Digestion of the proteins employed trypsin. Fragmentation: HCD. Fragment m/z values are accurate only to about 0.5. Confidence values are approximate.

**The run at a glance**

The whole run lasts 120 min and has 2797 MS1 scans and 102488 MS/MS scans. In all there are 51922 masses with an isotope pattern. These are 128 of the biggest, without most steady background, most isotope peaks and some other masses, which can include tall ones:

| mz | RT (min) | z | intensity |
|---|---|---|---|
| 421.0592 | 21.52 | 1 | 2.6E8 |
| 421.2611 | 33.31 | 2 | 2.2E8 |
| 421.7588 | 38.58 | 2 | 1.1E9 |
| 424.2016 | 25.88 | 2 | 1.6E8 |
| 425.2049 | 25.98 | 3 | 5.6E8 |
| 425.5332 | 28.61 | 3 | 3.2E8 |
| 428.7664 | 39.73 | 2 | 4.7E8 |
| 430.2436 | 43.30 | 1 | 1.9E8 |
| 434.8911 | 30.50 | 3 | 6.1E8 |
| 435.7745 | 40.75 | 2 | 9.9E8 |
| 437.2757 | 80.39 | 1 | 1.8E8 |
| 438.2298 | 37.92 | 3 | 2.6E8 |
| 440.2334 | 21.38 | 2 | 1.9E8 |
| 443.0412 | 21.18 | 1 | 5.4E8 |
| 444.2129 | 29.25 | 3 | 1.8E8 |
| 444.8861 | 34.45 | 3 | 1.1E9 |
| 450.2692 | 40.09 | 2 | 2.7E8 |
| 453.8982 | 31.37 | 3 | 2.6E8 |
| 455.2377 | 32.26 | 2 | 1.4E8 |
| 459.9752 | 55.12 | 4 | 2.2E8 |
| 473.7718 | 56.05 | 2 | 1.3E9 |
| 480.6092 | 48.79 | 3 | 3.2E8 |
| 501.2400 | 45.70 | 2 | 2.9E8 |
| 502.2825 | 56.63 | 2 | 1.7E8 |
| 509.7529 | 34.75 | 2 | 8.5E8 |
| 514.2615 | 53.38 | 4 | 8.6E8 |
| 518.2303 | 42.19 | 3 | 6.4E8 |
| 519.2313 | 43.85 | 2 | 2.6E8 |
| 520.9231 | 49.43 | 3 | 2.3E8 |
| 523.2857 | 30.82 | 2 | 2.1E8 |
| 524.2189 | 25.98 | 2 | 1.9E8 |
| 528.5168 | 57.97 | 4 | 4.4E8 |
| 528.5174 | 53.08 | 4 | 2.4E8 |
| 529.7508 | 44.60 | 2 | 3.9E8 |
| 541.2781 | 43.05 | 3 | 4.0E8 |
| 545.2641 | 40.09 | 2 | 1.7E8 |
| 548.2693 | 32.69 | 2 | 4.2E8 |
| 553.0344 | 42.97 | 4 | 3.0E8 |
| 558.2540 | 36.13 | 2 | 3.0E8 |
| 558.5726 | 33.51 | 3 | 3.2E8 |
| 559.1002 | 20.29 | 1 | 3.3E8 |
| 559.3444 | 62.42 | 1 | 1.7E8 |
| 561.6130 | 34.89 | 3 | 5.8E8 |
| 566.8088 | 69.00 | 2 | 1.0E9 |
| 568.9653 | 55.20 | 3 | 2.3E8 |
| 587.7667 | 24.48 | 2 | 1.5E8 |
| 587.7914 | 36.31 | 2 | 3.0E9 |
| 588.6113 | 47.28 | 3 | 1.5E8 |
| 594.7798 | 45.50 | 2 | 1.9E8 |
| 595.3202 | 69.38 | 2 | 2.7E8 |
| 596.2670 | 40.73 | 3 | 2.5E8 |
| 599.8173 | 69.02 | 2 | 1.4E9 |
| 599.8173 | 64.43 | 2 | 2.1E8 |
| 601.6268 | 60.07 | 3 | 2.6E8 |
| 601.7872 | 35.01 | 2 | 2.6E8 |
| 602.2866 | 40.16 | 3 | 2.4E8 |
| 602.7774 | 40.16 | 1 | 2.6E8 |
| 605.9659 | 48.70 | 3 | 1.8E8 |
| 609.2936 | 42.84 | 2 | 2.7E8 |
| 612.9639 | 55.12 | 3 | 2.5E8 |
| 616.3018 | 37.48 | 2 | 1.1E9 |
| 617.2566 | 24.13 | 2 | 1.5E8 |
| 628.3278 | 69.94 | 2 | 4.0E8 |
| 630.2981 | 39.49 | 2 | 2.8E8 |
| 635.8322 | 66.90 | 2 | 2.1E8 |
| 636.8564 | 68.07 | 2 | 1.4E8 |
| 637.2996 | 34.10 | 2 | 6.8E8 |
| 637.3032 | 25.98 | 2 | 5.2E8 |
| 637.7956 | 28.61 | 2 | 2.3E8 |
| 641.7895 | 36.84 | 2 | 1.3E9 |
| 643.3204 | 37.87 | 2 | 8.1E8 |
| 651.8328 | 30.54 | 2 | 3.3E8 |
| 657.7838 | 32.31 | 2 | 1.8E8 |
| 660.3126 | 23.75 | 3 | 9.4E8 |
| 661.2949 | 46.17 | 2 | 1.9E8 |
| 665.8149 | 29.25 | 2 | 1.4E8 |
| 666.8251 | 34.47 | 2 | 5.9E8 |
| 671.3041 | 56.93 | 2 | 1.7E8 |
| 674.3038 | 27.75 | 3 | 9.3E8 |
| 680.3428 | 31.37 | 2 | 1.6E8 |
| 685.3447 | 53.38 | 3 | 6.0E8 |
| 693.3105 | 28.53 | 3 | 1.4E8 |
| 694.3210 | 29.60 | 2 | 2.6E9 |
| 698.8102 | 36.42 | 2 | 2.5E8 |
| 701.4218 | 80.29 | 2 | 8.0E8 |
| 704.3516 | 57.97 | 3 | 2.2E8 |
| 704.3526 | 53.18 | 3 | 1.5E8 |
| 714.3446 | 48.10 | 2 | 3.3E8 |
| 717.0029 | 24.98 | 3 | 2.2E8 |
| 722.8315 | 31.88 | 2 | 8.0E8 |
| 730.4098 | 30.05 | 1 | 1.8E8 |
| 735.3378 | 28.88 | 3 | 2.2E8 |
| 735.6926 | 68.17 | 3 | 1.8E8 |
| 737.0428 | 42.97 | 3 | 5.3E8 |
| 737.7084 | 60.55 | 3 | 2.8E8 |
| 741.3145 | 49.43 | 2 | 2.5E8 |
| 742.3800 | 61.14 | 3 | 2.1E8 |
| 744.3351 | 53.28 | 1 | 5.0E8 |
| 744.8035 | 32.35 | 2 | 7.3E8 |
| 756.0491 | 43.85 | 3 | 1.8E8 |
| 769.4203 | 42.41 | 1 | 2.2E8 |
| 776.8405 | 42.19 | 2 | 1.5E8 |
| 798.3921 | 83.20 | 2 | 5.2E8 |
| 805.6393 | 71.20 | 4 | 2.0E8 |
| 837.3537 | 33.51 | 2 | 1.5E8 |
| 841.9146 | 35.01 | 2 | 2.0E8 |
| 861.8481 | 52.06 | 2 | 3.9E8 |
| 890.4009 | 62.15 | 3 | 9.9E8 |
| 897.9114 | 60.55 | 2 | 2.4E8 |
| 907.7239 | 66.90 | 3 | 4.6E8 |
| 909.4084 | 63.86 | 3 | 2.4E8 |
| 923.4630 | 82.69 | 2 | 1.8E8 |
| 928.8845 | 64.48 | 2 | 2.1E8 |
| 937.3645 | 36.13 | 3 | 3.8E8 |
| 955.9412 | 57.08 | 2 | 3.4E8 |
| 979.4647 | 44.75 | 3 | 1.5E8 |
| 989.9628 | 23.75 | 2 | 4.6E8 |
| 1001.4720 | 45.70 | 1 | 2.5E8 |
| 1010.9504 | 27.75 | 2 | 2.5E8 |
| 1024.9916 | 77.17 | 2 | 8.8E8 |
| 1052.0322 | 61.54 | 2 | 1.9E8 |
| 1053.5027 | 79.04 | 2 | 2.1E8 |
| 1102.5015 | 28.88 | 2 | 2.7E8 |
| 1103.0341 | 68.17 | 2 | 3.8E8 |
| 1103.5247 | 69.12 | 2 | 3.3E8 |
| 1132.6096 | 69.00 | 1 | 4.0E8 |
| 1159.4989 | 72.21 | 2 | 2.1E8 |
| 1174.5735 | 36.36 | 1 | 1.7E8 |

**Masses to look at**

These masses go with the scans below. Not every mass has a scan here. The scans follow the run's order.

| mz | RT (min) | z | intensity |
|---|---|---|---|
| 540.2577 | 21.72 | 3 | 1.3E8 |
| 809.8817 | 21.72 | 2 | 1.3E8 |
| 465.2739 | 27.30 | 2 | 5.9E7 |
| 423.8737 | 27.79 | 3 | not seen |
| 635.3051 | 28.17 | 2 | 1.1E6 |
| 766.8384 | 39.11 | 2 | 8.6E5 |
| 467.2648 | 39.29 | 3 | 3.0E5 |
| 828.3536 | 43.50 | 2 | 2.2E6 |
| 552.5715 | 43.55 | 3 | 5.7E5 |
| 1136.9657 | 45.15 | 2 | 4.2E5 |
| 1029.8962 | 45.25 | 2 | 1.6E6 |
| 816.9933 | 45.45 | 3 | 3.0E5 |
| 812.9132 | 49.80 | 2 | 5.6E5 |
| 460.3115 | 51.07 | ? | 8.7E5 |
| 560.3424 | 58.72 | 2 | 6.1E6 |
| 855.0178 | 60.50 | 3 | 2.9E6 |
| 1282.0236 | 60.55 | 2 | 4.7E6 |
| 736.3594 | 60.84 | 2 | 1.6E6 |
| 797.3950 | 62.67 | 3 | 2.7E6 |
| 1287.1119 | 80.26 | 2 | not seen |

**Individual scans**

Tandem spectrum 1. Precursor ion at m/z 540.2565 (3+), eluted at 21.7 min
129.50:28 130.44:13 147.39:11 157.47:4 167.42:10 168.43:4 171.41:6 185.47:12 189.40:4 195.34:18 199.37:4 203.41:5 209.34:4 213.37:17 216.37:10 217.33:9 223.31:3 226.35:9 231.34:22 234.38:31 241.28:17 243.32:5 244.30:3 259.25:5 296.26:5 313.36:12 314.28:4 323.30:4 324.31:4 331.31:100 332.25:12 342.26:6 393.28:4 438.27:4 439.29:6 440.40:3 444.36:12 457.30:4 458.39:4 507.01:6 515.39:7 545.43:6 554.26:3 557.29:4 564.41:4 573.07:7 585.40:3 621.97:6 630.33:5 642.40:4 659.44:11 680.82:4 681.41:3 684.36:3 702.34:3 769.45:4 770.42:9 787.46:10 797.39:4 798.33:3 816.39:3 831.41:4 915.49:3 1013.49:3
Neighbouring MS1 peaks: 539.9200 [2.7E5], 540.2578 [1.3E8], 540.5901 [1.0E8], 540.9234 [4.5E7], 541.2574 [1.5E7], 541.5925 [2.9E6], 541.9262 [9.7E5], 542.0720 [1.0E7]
Best match: EETDDNKQNTLPSK
Estimated confidence: 99%
Peak assignments: {"y3": 331.31, "y2": 234.38, "y3-H2O": 313.36, "y4": 444.36, "y6": 659.44, "y1": 147.39, "y7": 787.46, "y9++": 515.39, "y10++": 573.07, "b3-H2O": 342.26, "y5": 545.43, "y11++": 630.33, "b2": 259.25, "y8++": 458.39, "y6-NH3": 642.40, "b4-H2O": 457.30}

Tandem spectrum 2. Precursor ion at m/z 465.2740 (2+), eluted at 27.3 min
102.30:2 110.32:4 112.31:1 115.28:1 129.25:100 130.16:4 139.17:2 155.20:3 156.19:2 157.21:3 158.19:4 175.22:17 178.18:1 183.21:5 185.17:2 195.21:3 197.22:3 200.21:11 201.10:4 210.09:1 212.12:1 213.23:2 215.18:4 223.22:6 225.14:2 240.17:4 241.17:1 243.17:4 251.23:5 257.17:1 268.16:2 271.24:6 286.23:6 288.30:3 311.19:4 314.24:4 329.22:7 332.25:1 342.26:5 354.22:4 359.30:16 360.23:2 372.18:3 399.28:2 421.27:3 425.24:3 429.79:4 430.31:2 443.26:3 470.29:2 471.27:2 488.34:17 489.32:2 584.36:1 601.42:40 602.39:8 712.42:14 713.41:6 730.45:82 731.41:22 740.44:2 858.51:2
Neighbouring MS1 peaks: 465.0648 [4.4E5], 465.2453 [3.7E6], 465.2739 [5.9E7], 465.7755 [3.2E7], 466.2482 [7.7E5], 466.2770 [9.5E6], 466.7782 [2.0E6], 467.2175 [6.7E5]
Best match: AKELEALR
Estimated confidence: 99%
Peak assignments: {"y6": 730.45, "y5": 601.42, "y6 isotope": 731.41, "y1": 175.22, "y4": 488.34, "y3": 359.30, "y6-H2O": 712.42, "b2": 200.21, "y5 isotope": 602.39, "b3": 329.22, "y2-NH3": 271.24, "y3-NH3": 342.26, "b2-NH3": 183.21, "y1-NH3": 158.19, "y7++": 429.79, "b3-H2O": 311.19, "y1-H2O": 157.21, "b4-NH3": 425.24, "y2": 288.30, "y7": 858.51, "y4 isotope": 489.32, "y4-H2O": 470.29, "y3 isotope": 360.23}

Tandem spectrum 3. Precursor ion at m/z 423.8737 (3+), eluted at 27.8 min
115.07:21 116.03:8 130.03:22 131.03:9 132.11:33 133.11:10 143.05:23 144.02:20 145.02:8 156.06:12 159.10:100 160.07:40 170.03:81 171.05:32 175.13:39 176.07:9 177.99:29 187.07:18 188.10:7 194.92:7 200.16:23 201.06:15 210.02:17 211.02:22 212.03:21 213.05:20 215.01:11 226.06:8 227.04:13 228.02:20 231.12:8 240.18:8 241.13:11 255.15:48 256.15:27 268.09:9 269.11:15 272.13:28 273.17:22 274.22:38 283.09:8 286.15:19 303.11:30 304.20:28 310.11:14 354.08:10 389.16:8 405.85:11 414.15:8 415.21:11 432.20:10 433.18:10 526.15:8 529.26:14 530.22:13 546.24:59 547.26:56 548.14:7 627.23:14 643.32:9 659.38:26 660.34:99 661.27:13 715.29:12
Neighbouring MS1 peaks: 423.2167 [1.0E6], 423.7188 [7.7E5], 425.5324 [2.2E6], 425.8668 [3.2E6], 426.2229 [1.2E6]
Best match: AAEEEITHDVR
Estimated confidence: 99%
Peak assignments: {"y1": 175.13, "y2": 274.22, "b3": 272.13, "b2": 143.05, "a2": 115.07, "y5": 627.23, "b6": 643.32, "y4": 526.15, "y3": 389.16}

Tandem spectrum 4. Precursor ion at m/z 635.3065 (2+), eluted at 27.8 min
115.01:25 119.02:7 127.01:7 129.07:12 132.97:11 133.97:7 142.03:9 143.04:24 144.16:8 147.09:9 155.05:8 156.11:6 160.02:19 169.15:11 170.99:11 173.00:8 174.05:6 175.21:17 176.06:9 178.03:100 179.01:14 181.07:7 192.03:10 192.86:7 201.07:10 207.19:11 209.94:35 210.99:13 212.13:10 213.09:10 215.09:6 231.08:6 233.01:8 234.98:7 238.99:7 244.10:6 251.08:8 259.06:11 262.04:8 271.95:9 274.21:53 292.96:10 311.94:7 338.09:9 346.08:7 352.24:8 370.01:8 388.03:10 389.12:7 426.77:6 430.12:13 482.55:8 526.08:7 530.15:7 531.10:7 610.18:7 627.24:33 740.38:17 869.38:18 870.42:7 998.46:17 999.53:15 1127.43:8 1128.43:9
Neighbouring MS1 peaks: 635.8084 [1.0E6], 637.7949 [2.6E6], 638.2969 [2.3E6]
The same neutral mass as scan 3, in a different charge state and at about the same time. Shared peaks include that scan's b2, y1, y2 and y5.
Best match: AAEEEITHDVR
Estimated confidence: 99%
Peak assignments: {"y2": 274.21, "y5": 627.24, "a2": 115.01, "b2": 143.04, "y7": 869.38, "y1": 175.21, "y8": 998.46, "y6": 740.38, "y9": 1127.43, "y7 isotope": 870.42, "b5": 530.15, "y5-NH3": 610.18, "a3": 244.10}

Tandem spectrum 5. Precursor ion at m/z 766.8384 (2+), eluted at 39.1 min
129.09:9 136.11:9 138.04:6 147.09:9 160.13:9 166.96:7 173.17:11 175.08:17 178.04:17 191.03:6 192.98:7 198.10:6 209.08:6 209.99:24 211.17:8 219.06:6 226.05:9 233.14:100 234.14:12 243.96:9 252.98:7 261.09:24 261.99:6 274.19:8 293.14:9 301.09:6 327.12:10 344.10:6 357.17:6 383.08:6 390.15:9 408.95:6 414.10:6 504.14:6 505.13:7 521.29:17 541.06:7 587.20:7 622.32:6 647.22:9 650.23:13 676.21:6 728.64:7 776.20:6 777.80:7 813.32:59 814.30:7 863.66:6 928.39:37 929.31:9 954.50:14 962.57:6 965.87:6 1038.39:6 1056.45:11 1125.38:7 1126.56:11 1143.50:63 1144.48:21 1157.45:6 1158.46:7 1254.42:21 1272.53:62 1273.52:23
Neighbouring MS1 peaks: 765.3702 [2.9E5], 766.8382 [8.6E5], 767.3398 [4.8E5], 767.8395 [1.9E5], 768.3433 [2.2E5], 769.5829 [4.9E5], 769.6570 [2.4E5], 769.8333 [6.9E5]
Best match: FIESQDYEC[Carbamidomethyl]SVR
Estimated confidence: 99%
Peak assignments: {"a2": 233.14, "y9": 1143.50, "y10": 1272.53, "y6": 813.32, "y7": 928.39, "b2": 261.09, "y10 isotope": 1273.52, "y10-H2O": 1254.42, "y9 isotope": 1144.48, "y4": 521.29, "y1": 175.08, "y5": 650.23, "y8": 1056.45, "y7 isotope": 929.31, "imm Y": 136.11, "b3": 390.15, "y2": 274.19, "y6 isotope": 814.30, "b5-H2O": 587.20, "y9-H2O": 1125.38, "y8-H2O": 1038.39, "y4-NH3": 504.14}

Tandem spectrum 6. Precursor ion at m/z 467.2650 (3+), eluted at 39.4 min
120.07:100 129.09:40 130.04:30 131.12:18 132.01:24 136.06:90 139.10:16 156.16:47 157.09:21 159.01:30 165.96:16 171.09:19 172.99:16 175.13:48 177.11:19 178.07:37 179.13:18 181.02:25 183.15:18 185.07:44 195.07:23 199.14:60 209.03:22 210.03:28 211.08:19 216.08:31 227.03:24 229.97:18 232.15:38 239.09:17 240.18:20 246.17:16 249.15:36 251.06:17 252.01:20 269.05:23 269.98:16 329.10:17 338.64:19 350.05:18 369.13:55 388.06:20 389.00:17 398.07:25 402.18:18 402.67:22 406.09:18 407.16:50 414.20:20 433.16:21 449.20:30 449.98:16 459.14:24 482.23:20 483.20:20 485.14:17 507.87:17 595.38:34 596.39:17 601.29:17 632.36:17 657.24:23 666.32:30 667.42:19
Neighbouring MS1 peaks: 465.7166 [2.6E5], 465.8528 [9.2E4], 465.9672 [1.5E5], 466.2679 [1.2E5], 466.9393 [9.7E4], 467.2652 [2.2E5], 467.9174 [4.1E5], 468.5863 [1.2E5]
Best match: EEKPLHALLHGR
Estimated confidence: 90%
Peak assignments: {"y3": 369.13, "y1": 175.13, "y2": 232.15, "y5": 595.38, "y6": 666.32, "y4": 482.23, "y7++": 402.18, "y5 isotope": 596.39}

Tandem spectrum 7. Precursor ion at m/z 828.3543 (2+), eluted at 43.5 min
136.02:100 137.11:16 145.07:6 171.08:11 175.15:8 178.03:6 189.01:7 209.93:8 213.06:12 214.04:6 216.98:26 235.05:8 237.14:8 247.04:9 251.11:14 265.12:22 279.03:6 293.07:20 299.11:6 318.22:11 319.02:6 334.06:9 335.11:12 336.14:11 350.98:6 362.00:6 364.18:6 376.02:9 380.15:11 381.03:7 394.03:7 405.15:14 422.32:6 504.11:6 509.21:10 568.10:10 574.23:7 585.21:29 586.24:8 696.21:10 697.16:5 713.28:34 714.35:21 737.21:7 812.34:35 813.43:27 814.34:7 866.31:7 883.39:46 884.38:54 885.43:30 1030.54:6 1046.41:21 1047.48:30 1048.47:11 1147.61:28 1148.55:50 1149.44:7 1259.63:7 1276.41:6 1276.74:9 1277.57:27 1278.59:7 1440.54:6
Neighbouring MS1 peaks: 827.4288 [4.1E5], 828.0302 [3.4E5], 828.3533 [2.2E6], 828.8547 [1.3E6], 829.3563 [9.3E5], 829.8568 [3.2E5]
Best match: TDYETYAVQYSC[Carbamidomethyl]R
Estimated confidence: 99%
Peak assignments: {"imm Y": 136.02, "y7": 883.39, "y6": 812.34, "y5": 713.28, "y4": 585.21, "y9": 1147.61, "b2": 216.98, "y8": 1046.41, "y3-NH3": 405.15, "y2": 335.11, "b3": 380.15, "y4-NH3": 568.10, "b4": 509.21, "y5-NH3": 696.21, "y1": 175.15, "y4 isotope": 586.24, "y7-NH3": 866.31, "a2": 189.01, "y10-NH3": 1259.63, "y9++": 574.23, "b3-H2O": 362.00, "y3": 422.32, "y10": 1276.41, "y5-NH3 isotope": 697.16}

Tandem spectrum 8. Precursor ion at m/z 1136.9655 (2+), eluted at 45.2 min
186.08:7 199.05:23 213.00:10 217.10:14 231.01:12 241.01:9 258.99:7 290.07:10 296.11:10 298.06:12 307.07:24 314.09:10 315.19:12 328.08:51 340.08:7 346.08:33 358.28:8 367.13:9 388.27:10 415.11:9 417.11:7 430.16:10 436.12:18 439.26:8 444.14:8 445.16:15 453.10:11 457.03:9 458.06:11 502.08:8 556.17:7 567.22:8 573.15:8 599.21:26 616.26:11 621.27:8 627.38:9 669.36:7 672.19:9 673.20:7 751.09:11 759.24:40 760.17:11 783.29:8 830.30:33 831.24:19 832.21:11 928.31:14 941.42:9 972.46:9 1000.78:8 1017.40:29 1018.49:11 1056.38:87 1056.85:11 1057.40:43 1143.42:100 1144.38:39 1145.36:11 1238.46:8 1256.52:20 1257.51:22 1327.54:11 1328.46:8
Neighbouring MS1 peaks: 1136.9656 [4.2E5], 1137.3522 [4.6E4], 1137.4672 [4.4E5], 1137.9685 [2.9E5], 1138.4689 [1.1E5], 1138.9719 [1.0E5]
Best match: DTEVEEENALSPEAC[Carbamidomethyl]YEC[Carbamidomethyl]K
Estimated confidence: 99%
Peak assignments: {"y9": 1143.42, "y8": 1056.38, "b3-H2O": 328.08, "y5": 759.24, "y9 isotope": 1144.38, "b3": 346.08, "y6": 830.30, "b9": 1017.40, "y4": 599.21, "y2": 307.07, "b2-H2O": 199.05, "y10": 1256.52, "y6 isotope": 831.24, "y3": 436.12, "b4": 445.16, "b2": 217.10, "b8-H2O": 928.31, "y11": 1327.54, "b9 isotope": 1018.49, "y5 isotope": 760.17, "y2-NH3": 290.07, "y11 isotope": 1328.46, "y10-H2O": 1238.46, "a4": 417.11, "b5-H2O": 556.17}

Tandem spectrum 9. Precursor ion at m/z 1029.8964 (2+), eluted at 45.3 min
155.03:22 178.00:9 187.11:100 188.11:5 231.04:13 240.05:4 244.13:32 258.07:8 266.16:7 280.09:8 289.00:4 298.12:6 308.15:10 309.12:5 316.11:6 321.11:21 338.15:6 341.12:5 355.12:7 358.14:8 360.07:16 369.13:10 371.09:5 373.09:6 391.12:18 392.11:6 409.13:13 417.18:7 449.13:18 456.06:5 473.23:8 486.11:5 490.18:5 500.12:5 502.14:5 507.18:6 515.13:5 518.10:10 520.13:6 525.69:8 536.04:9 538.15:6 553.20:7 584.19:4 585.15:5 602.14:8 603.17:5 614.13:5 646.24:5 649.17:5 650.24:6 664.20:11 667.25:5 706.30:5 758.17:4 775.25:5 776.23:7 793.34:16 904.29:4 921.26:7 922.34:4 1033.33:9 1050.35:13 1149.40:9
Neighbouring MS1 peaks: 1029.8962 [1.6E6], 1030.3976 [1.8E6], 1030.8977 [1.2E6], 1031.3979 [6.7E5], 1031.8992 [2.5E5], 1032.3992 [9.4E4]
Best match: C[Carbamidomethyl]C[Carbamidomethyl]QSQEQEVC[Carbamidomethyl]FTEEGPA
Estimated confidence: 99%
Peak assignments: {"y2": 187.11, "y3": 244.13, "b2": 321.11, "b3": 449.13, "b6": 793.34, "b8": 1050.35, "b5": 664.20, "b4-H2O": 518.10, "b9": 1149.40, "b4": 536.04, "b8-NH3": 1033.33, "b7": 921.26, "b6-NH3": 776.23, "y4-H2O": 355.12, "y4": 373.09, "b5-H2O": 646.24, "b6-H2O": 775.25, "y5": 502.14, "y6-H2O": 585.15, "b7 isotope": 922.34, "b7-NH3": 904.29}

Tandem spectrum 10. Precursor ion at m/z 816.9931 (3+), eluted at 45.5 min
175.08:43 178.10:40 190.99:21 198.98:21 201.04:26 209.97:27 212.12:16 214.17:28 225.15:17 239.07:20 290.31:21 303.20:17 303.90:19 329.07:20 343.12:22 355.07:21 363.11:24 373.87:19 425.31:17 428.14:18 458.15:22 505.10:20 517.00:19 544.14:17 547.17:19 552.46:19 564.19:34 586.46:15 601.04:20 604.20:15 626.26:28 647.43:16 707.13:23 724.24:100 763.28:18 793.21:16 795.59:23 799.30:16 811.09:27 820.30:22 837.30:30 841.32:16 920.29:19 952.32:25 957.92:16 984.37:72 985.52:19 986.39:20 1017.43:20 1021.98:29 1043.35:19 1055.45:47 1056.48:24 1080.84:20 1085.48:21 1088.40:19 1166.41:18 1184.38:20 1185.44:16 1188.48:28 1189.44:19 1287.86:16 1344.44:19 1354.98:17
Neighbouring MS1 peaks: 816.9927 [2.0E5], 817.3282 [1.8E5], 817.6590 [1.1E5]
Best match: QITC[Carbamidomethyl]SSENNAC[Carbamidomethyl]EAFIC[Carbamidomethyl]NC[Carbamidomethyl]DR
Estimated confidence: 99%
Peak assignments: {"y5": 724.24, "y7": 984.37, "y8": 1055.45, "y1": 175.08, "y4": 564.19, "y6": 837.30, "a2": 214.17, "precursor-H2O+++": 811.09, "y8 isotope": 1056.48, "b3": 343.12, "y6-NH3": 820.30, "y9": 1184.38, "b18++": 1080.84, "b8": 920.29, "y4-NH3": 547.17, "y10": 1344.44, "y7 isotope": 985.52, "y9-H2O": 1166.41, "y9 isotope": 1185.44}

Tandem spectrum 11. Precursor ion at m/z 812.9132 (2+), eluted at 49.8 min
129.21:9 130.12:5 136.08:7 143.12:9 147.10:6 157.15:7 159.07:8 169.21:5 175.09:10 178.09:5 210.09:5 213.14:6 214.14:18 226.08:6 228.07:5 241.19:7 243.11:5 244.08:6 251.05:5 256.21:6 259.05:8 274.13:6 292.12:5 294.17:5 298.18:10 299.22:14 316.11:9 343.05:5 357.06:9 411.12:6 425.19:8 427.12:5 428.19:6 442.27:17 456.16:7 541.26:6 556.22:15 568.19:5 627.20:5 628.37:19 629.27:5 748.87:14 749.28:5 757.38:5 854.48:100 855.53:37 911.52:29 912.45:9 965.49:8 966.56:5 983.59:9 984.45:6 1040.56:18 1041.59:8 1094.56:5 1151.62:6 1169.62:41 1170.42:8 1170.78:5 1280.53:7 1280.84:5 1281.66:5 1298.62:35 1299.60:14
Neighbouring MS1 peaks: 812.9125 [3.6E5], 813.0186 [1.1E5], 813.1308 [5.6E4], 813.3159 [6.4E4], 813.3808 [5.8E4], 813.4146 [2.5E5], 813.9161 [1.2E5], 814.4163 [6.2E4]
Best match: VGGLEEE[Carbamidomethyl]PESVGPLR
Estimated confidence: 40%
Not ruled out: VGGLEE[Carbamidomethyl]EPESVGPLR [35%]
Peak assignments for the leading candidate: {"y8": 854.48, "y10": 1169.62, "y8 isotope": 855.53, "y11": 1298.62, "y6": 628.37, "b3": 214.14, "y9": 1040.56, "y4": 442.27, "a4": 299.22, "y11 isotope": 1299.60, "y1": 175.09, "a2": 129.21, "y4-NH3": 425.19, "y9 isotope": 1041.59, "b5": 456.16, "y11-H2O": 1280.53, "y5": 541.26, "y10-H2O": 1151.62, "y6 isotope": 629.27, "y7": 757.38}

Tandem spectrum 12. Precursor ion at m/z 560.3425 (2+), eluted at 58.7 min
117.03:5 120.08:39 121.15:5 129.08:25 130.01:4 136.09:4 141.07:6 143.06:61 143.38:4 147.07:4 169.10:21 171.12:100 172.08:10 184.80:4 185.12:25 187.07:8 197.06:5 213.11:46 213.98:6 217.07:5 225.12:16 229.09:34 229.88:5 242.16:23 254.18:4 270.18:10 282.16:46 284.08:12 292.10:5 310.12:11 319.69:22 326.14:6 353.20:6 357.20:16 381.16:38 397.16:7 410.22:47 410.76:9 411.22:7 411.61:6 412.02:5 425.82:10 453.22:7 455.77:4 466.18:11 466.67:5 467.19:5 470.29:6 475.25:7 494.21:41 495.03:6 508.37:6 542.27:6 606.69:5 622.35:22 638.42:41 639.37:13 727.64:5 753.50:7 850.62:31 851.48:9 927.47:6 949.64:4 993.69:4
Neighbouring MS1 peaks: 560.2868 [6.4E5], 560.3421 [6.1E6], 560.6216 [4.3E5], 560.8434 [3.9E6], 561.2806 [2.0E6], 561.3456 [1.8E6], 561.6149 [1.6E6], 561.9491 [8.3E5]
Best match: AVVPDPALKPL
Estimated confidence: 99%
Peak assignments: {"b2": 171.12, "a2": 143.06, "y6": 638.42, "y2": 229.09, "y8": 850.62, "a3": 242.16, "y6++": 319.69, "a7": 622.35, "y3": 357.20, "y6 isotope": 639.37, "y8++": 425.82, "b3": 270.18, "y8 isotope": 851.48, "y4-NH3": 453.22, "y7": 753.50, "y9++": 475.25, "y4": 470.29, "y9": 949.64}

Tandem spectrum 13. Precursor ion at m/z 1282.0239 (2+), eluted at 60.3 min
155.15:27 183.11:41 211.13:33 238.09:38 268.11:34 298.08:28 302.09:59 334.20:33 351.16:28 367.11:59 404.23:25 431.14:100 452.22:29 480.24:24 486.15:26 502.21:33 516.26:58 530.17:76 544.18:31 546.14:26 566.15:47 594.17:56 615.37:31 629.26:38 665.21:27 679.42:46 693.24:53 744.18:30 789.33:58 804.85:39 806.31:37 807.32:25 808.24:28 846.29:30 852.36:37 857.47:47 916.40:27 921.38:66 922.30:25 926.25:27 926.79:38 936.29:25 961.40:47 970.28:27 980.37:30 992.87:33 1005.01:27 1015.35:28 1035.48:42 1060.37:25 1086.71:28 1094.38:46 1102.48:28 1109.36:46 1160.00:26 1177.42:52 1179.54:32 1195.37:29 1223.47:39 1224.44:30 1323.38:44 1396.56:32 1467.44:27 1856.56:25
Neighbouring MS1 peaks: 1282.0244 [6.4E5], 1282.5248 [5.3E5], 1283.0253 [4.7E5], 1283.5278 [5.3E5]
Best match: LPGM[Oxidation]EYVDGDFQC[Carbamidomethyl]HTFDSSNVE
Estimated confidence: 90%
Peak assignments: {"b8": 921.38, "a5": 516.26, "y20++ or y10-H2O": 1177.42, "y11": 1323.38, "y9": 1035.48, "a2": 183.11, "b7": 806.31, "b3": 268.11, "b2": 211.13, "b5": 544.18, "y10": 1195.37, "y16": 1856.56, "b8 isotope": 922.30, "b7 isotope": 807.32}

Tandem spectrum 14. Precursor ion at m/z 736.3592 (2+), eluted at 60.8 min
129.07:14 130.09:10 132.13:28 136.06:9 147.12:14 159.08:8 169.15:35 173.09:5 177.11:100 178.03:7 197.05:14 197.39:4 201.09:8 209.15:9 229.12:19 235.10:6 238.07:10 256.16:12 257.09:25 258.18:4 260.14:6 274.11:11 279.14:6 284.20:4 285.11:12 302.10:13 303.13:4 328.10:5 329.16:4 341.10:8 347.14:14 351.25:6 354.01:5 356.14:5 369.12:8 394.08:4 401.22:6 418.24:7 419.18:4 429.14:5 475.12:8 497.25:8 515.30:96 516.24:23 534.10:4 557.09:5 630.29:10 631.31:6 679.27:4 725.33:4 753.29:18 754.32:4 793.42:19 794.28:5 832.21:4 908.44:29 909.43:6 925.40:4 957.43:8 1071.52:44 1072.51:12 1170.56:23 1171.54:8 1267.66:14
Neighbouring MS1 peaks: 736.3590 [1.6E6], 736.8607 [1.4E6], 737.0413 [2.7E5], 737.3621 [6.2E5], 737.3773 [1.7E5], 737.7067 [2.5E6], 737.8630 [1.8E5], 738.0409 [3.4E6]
Best match: GFPVYDYDPASLK
Estimated confidence: 99%
Peak assignments: {"a2": 177.11, "y5": 515.30, "y9": 1071.52, "y8": 908.44, "y10": 1170.56, "y5 isotope": 516.24, "y7": 793.42, "y1": 147.12, "y3": 347.14, "y11": 1267.66, "y1-H2O": 129.07, "b3": 302.10, "y9 isotope": 1072.51, "b3-NH3": 285.11, "a3": 274.11, "y6": 630.29, "imm Y": 136.06, "b8": 957.43, "y5-H2O": 497.25, "y10 isotope": 1171.54, "y4": 418.24, "y8 isotope": 909.43, "y2": 260.14, "y7 isotope": 794.28, "b6": 679.27, "b3-H2O": 284.20}

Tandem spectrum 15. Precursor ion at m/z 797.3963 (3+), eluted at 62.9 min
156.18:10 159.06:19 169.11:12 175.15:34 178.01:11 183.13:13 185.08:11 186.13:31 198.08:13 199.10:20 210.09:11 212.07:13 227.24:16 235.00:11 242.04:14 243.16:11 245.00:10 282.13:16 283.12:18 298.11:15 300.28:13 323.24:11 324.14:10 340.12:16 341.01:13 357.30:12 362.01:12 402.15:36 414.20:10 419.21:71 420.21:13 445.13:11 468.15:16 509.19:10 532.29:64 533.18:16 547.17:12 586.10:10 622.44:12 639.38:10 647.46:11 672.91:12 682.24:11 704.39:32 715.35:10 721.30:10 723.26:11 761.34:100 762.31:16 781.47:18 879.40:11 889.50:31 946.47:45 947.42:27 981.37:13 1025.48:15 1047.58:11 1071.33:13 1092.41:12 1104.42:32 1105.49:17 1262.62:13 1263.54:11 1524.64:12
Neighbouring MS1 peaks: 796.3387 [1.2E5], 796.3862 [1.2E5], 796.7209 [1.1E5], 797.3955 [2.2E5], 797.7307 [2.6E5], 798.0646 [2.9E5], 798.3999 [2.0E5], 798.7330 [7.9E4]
Best match: GKNPELQVDFGTGTGQGGDIPFR
Estimated confidence: 99%
Peak assignments: {"y7": 761.34, "y3": 419.21, "y4": 532.29, "y9": 946.47, "y1": 175.15, "y6": 704.39, "y11": 1104.42, "b2": 186.13, "y8": 889.50, "y9 isotope": 947.42, "b4++": 199.10, "b3-NH3": 283.12, "y11 isotope": 1105.49, "b3-H2O": 282.13, "y7 isotope": 762.31, "y4 isotope": 533.18, "b3": 300.28, "y13": 1262.62, "y3 isotope": 420.21, "b9": 981.37, "b2-NH3": 169.11, "y15": 1524.64, "y10": 1047.58, "y13 isotope": 1263.54, "b14++": 723.26, "y5": 647.46, "y3++": 210.09, "b6": 639.38, "b5-NH3": 509.19}

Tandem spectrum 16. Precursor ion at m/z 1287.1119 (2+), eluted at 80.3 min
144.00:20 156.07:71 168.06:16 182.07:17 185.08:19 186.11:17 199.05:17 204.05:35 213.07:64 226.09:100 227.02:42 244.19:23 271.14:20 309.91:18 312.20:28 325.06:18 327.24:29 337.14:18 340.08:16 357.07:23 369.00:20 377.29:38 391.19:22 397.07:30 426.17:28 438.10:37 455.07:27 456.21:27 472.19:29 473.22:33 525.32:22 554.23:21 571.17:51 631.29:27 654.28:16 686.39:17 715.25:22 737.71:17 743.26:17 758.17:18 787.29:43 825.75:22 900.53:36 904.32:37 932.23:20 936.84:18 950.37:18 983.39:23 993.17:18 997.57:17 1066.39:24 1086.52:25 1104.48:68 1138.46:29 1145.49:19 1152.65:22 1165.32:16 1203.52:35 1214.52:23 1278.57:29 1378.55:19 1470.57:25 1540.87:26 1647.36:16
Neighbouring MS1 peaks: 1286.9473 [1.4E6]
Best match: KDPEGLFLQDNIVAEFSVDENGH
Estimated confidence: 99%
Peak assignments: {"b2-H2O": 226.09, "y1": 156.07, "y10": 1104.48, "y2": 213.07, "y5": 571.17, "b7": 787.29, "y8": 904.32, "b8": 900.53, "y11": 1203.52, "y3": 327.24, "y4": 456.21, "b14": 1540.87, "y10-H2O": 1086.52, "b2": 244.19, "y5-NH3": 554.23}

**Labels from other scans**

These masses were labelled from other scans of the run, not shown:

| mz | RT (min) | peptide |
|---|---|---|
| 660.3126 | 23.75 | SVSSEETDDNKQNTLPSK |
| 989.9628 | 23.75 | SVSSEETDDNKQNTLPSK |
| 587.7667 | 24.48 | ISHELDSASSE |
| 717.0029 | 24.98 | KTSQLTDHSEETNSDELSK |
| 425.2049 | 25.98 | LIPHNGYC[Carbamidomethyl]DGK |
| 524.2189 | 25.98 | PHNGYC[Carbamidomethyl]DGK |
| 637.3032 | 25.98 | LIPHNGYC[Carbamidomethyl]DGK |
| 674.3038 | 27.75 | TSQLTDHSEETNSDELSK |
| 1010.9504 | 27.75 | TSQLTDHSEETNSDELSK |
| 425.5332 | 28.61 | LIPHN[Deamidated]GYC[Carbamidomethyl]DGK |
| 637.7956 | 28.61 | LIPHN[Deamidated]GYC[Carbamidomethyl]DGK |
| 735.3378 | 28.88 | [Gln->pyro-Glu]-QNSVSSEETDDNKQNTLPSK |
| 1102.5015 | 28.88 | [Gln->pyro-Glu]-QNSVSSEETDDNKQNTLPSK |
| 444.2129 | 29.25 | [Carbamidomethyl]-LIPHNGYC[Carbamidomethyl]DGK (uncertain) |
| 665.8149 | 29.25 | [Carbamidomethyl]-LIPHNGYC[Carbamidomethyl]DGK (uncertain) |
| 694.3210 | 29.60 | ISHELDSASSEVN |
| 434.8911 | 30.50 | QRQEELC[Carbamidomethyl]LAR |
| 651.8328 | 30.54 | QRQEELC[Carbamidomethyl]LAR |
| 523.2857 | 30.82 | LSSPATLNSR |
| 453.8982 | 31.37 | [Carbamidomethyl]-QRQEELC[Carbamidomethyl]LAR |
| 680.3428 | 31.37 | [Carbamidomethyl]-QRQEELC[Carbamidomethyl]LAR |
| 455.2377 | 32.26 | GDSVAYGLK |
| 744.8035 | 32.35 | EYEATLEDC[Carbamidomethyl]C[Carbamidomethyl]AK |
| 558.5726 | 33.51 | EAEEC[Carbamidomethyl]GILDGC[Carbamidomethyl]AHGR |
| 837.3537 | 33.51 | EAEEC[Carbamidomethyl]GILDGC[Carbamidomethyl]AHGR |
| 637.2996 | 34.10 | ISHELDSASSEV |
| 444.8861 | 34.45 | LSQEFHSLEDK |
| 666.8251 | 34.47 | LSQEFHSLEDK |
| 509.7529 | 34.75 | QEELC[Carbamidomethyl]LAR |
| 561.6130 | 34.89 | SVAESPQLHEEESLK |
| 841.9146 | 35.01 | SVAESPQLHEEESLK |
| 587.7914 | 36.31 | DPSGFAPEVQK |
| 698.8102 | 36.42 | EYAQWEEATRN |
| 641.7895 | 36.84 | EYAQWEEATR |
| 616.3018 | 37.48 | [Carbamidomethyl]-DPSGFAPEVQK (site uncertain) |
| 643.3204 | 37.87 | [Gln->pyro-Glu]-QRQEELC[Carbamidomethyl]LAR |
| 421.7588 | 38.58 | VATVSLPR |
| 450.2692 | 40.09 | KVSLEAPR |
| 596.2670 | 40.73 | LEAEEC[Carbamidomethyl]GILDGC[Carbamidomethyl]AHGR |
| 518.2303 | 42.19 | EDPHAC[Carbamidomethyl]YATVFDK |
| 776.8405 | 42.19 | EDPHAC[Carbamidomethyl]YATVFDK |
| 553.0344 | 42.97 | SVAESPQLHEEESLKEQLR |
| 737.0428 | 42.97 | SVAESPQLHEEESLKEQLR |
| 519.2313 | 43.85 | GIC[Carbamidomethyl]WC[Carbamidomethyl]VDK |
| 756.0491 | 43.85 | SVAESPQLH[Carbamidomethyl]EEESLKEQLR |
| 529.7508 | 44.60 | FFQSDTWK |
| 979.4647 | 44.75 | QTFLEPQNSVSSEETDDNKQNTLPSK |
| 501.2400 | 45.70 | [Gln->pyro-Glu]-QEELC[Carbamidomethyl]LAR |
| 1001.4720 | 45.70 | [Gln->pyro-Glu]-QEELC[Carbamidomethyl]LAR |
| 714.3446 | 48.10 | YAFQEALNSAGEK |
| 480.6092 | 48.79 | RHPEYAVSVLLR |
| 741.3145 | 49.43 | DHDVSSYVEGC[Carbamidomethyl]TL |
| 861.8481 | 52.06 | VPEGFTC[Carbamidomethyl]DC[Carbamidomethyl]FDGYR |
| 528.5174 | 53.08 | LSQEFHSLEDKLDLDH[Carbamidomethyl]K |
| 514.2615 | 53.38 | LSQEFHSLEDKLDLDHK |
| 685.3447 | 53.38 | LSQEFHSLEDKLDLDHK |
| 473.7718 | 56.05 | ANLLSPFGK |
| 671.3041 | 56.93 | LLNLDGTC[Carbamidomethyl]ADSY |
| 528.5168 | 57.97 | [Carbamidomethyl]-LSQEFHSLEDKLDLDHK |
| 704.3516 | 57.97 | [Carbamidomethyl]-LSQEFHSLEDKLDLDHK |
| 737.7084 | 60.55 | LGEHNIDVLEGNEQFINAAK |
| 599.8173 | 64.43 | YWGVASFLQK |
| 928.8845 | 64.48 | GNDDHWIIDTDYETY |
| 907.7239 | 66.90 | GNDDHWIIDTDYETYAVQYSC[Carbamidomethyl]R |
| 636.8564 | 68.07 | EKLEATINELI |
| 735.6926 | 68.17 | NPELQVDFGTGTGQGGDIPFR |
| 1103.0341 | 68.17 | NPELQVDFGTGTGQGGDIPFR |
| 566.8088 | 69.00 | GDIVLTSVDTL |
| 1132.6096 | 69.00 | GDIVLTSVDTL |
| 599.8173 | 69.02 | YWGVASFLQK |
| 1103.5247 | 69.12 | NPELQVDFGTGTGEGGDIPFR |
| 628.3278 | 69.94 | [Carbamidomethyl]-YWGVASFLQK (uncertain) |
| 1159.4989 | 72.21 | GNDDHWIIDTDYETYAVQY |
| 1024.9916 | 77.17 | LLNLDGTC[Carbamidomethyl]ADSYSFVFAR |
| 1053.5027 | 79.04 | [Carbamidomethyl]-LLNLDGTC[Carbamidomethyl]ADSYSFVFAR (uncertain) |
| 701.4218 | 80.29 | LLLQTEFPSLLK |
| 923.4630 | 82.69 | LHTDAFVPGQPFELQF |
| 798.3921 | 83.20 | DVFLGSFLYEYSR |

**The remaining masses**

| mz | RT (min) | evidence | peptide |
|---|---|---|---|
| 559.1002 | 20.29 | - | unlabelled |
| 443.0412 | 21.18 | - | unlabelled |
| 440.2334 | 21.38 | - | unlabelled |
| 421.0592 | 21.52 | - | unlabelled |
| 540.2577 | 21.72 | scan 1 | EETDDNKQNTLPSK |
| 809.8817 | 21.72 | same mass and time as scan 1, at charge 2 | EETDDNKQNTLPSK |
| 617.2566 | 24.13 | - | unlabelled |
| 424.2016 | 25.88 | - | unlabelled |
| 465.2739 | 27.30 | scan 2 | AKELEALR |
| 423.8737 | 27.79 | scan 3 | AAEEEITHDVR |
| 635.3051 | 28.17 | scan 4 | AAEEEITHDVR |
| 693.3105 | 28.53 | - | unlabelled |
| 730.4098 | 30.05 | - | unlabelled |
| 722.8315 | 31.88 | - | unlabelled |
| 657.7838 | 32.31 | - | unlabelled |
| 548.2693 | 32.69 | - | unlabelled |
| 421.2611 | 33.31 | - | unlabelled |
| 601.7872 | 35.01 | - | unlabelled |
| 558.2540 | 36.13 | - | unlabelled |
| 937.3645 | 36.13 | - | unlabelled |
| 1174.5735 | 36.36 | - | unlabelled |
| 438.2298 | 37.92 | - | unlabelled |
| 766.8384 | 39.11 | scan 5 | FIESQDYEC[Carbamidomethyl]SVR |
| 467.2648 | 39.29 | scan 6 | EEKPLHALLHGR |
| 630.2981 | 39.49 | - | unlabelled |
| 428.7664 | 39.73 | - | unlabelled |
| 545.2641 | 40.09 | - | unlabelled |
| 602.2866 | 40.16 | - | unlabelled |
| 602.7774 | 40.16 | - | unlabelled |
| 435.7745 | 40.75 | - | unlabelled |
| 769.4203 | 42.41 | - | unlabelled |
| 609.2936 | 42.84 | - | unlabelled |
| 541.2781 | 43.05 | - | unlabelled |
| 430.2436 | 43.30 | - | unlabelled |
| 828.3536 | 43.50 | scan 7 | TDYETYAVQYSC[Carbamidomethyl]R |
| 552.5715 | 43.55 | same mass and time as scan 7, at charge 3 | TDYETYAVQYSC[Carbamidomethyl]R |
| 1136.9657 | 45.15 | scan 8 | DTEVEEENALSPEAC[Carbamidomethyl]YEC[Carbamidomethyl]K |
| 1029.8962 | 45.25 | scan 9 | C[Carbamidomethyl]C[Carbamidomethyl]QSQEQEVC[Carbamidomethyl]FTEEGPA |
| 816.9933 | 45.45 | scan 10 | QITC[Carbamidomethyl]SSENNAC[Carbamidomethyl]EAFIC[Carbamidomethyl]NC[Carbamidomethyl]DR |
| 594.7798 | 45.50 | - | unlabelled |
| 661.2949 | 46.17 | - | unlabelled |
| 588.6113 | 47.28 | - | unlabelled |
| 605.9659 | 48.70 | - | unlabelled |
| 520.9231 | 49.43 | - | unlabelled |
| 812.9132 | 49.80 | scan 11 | VGGLEEE[Carbamidomethyl]PESVGPLR (only a guess) |
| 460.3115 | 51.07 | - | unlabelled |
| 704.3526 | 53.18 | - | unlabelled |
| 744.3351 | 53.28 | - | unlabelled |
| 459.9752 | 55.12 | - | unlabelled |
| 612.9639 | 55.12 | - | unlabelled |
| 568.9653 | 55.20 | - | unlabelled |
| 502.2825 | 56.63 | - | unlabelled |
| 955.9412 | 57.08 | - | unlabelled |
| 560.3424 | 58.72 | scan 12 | AVVPDPALKPL |
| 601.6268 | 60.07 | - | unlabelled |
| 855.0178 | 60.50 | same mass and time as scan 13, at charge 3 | LPGM[Oxidation]EYVDGDFQC[Carbamidomethyl]HTFDSSNVE |
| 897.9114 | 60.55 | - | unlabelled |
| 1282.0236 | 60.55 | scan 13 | LPGM[Oxidation]EYVDGDFQC[Carbamidomethyl]HTFDSSNVE |
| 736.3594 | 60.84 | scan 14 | GFPVYDYDPASLK |
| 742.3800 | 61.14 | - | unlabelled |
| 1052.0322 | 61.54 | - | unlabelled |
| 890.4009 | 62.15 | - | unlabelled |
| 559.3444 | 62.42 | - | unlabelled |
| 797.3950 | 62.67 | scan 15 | GKNPELQVDFGTGTGQGGDIPFR |
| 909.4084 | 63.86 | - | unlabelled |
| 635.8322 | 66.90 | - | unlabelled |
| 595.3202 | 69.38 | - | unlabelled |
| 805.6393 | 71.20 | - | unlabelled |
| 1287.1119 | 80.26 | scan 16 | KDPEGLFLQDNIVAEFSVDENGH |
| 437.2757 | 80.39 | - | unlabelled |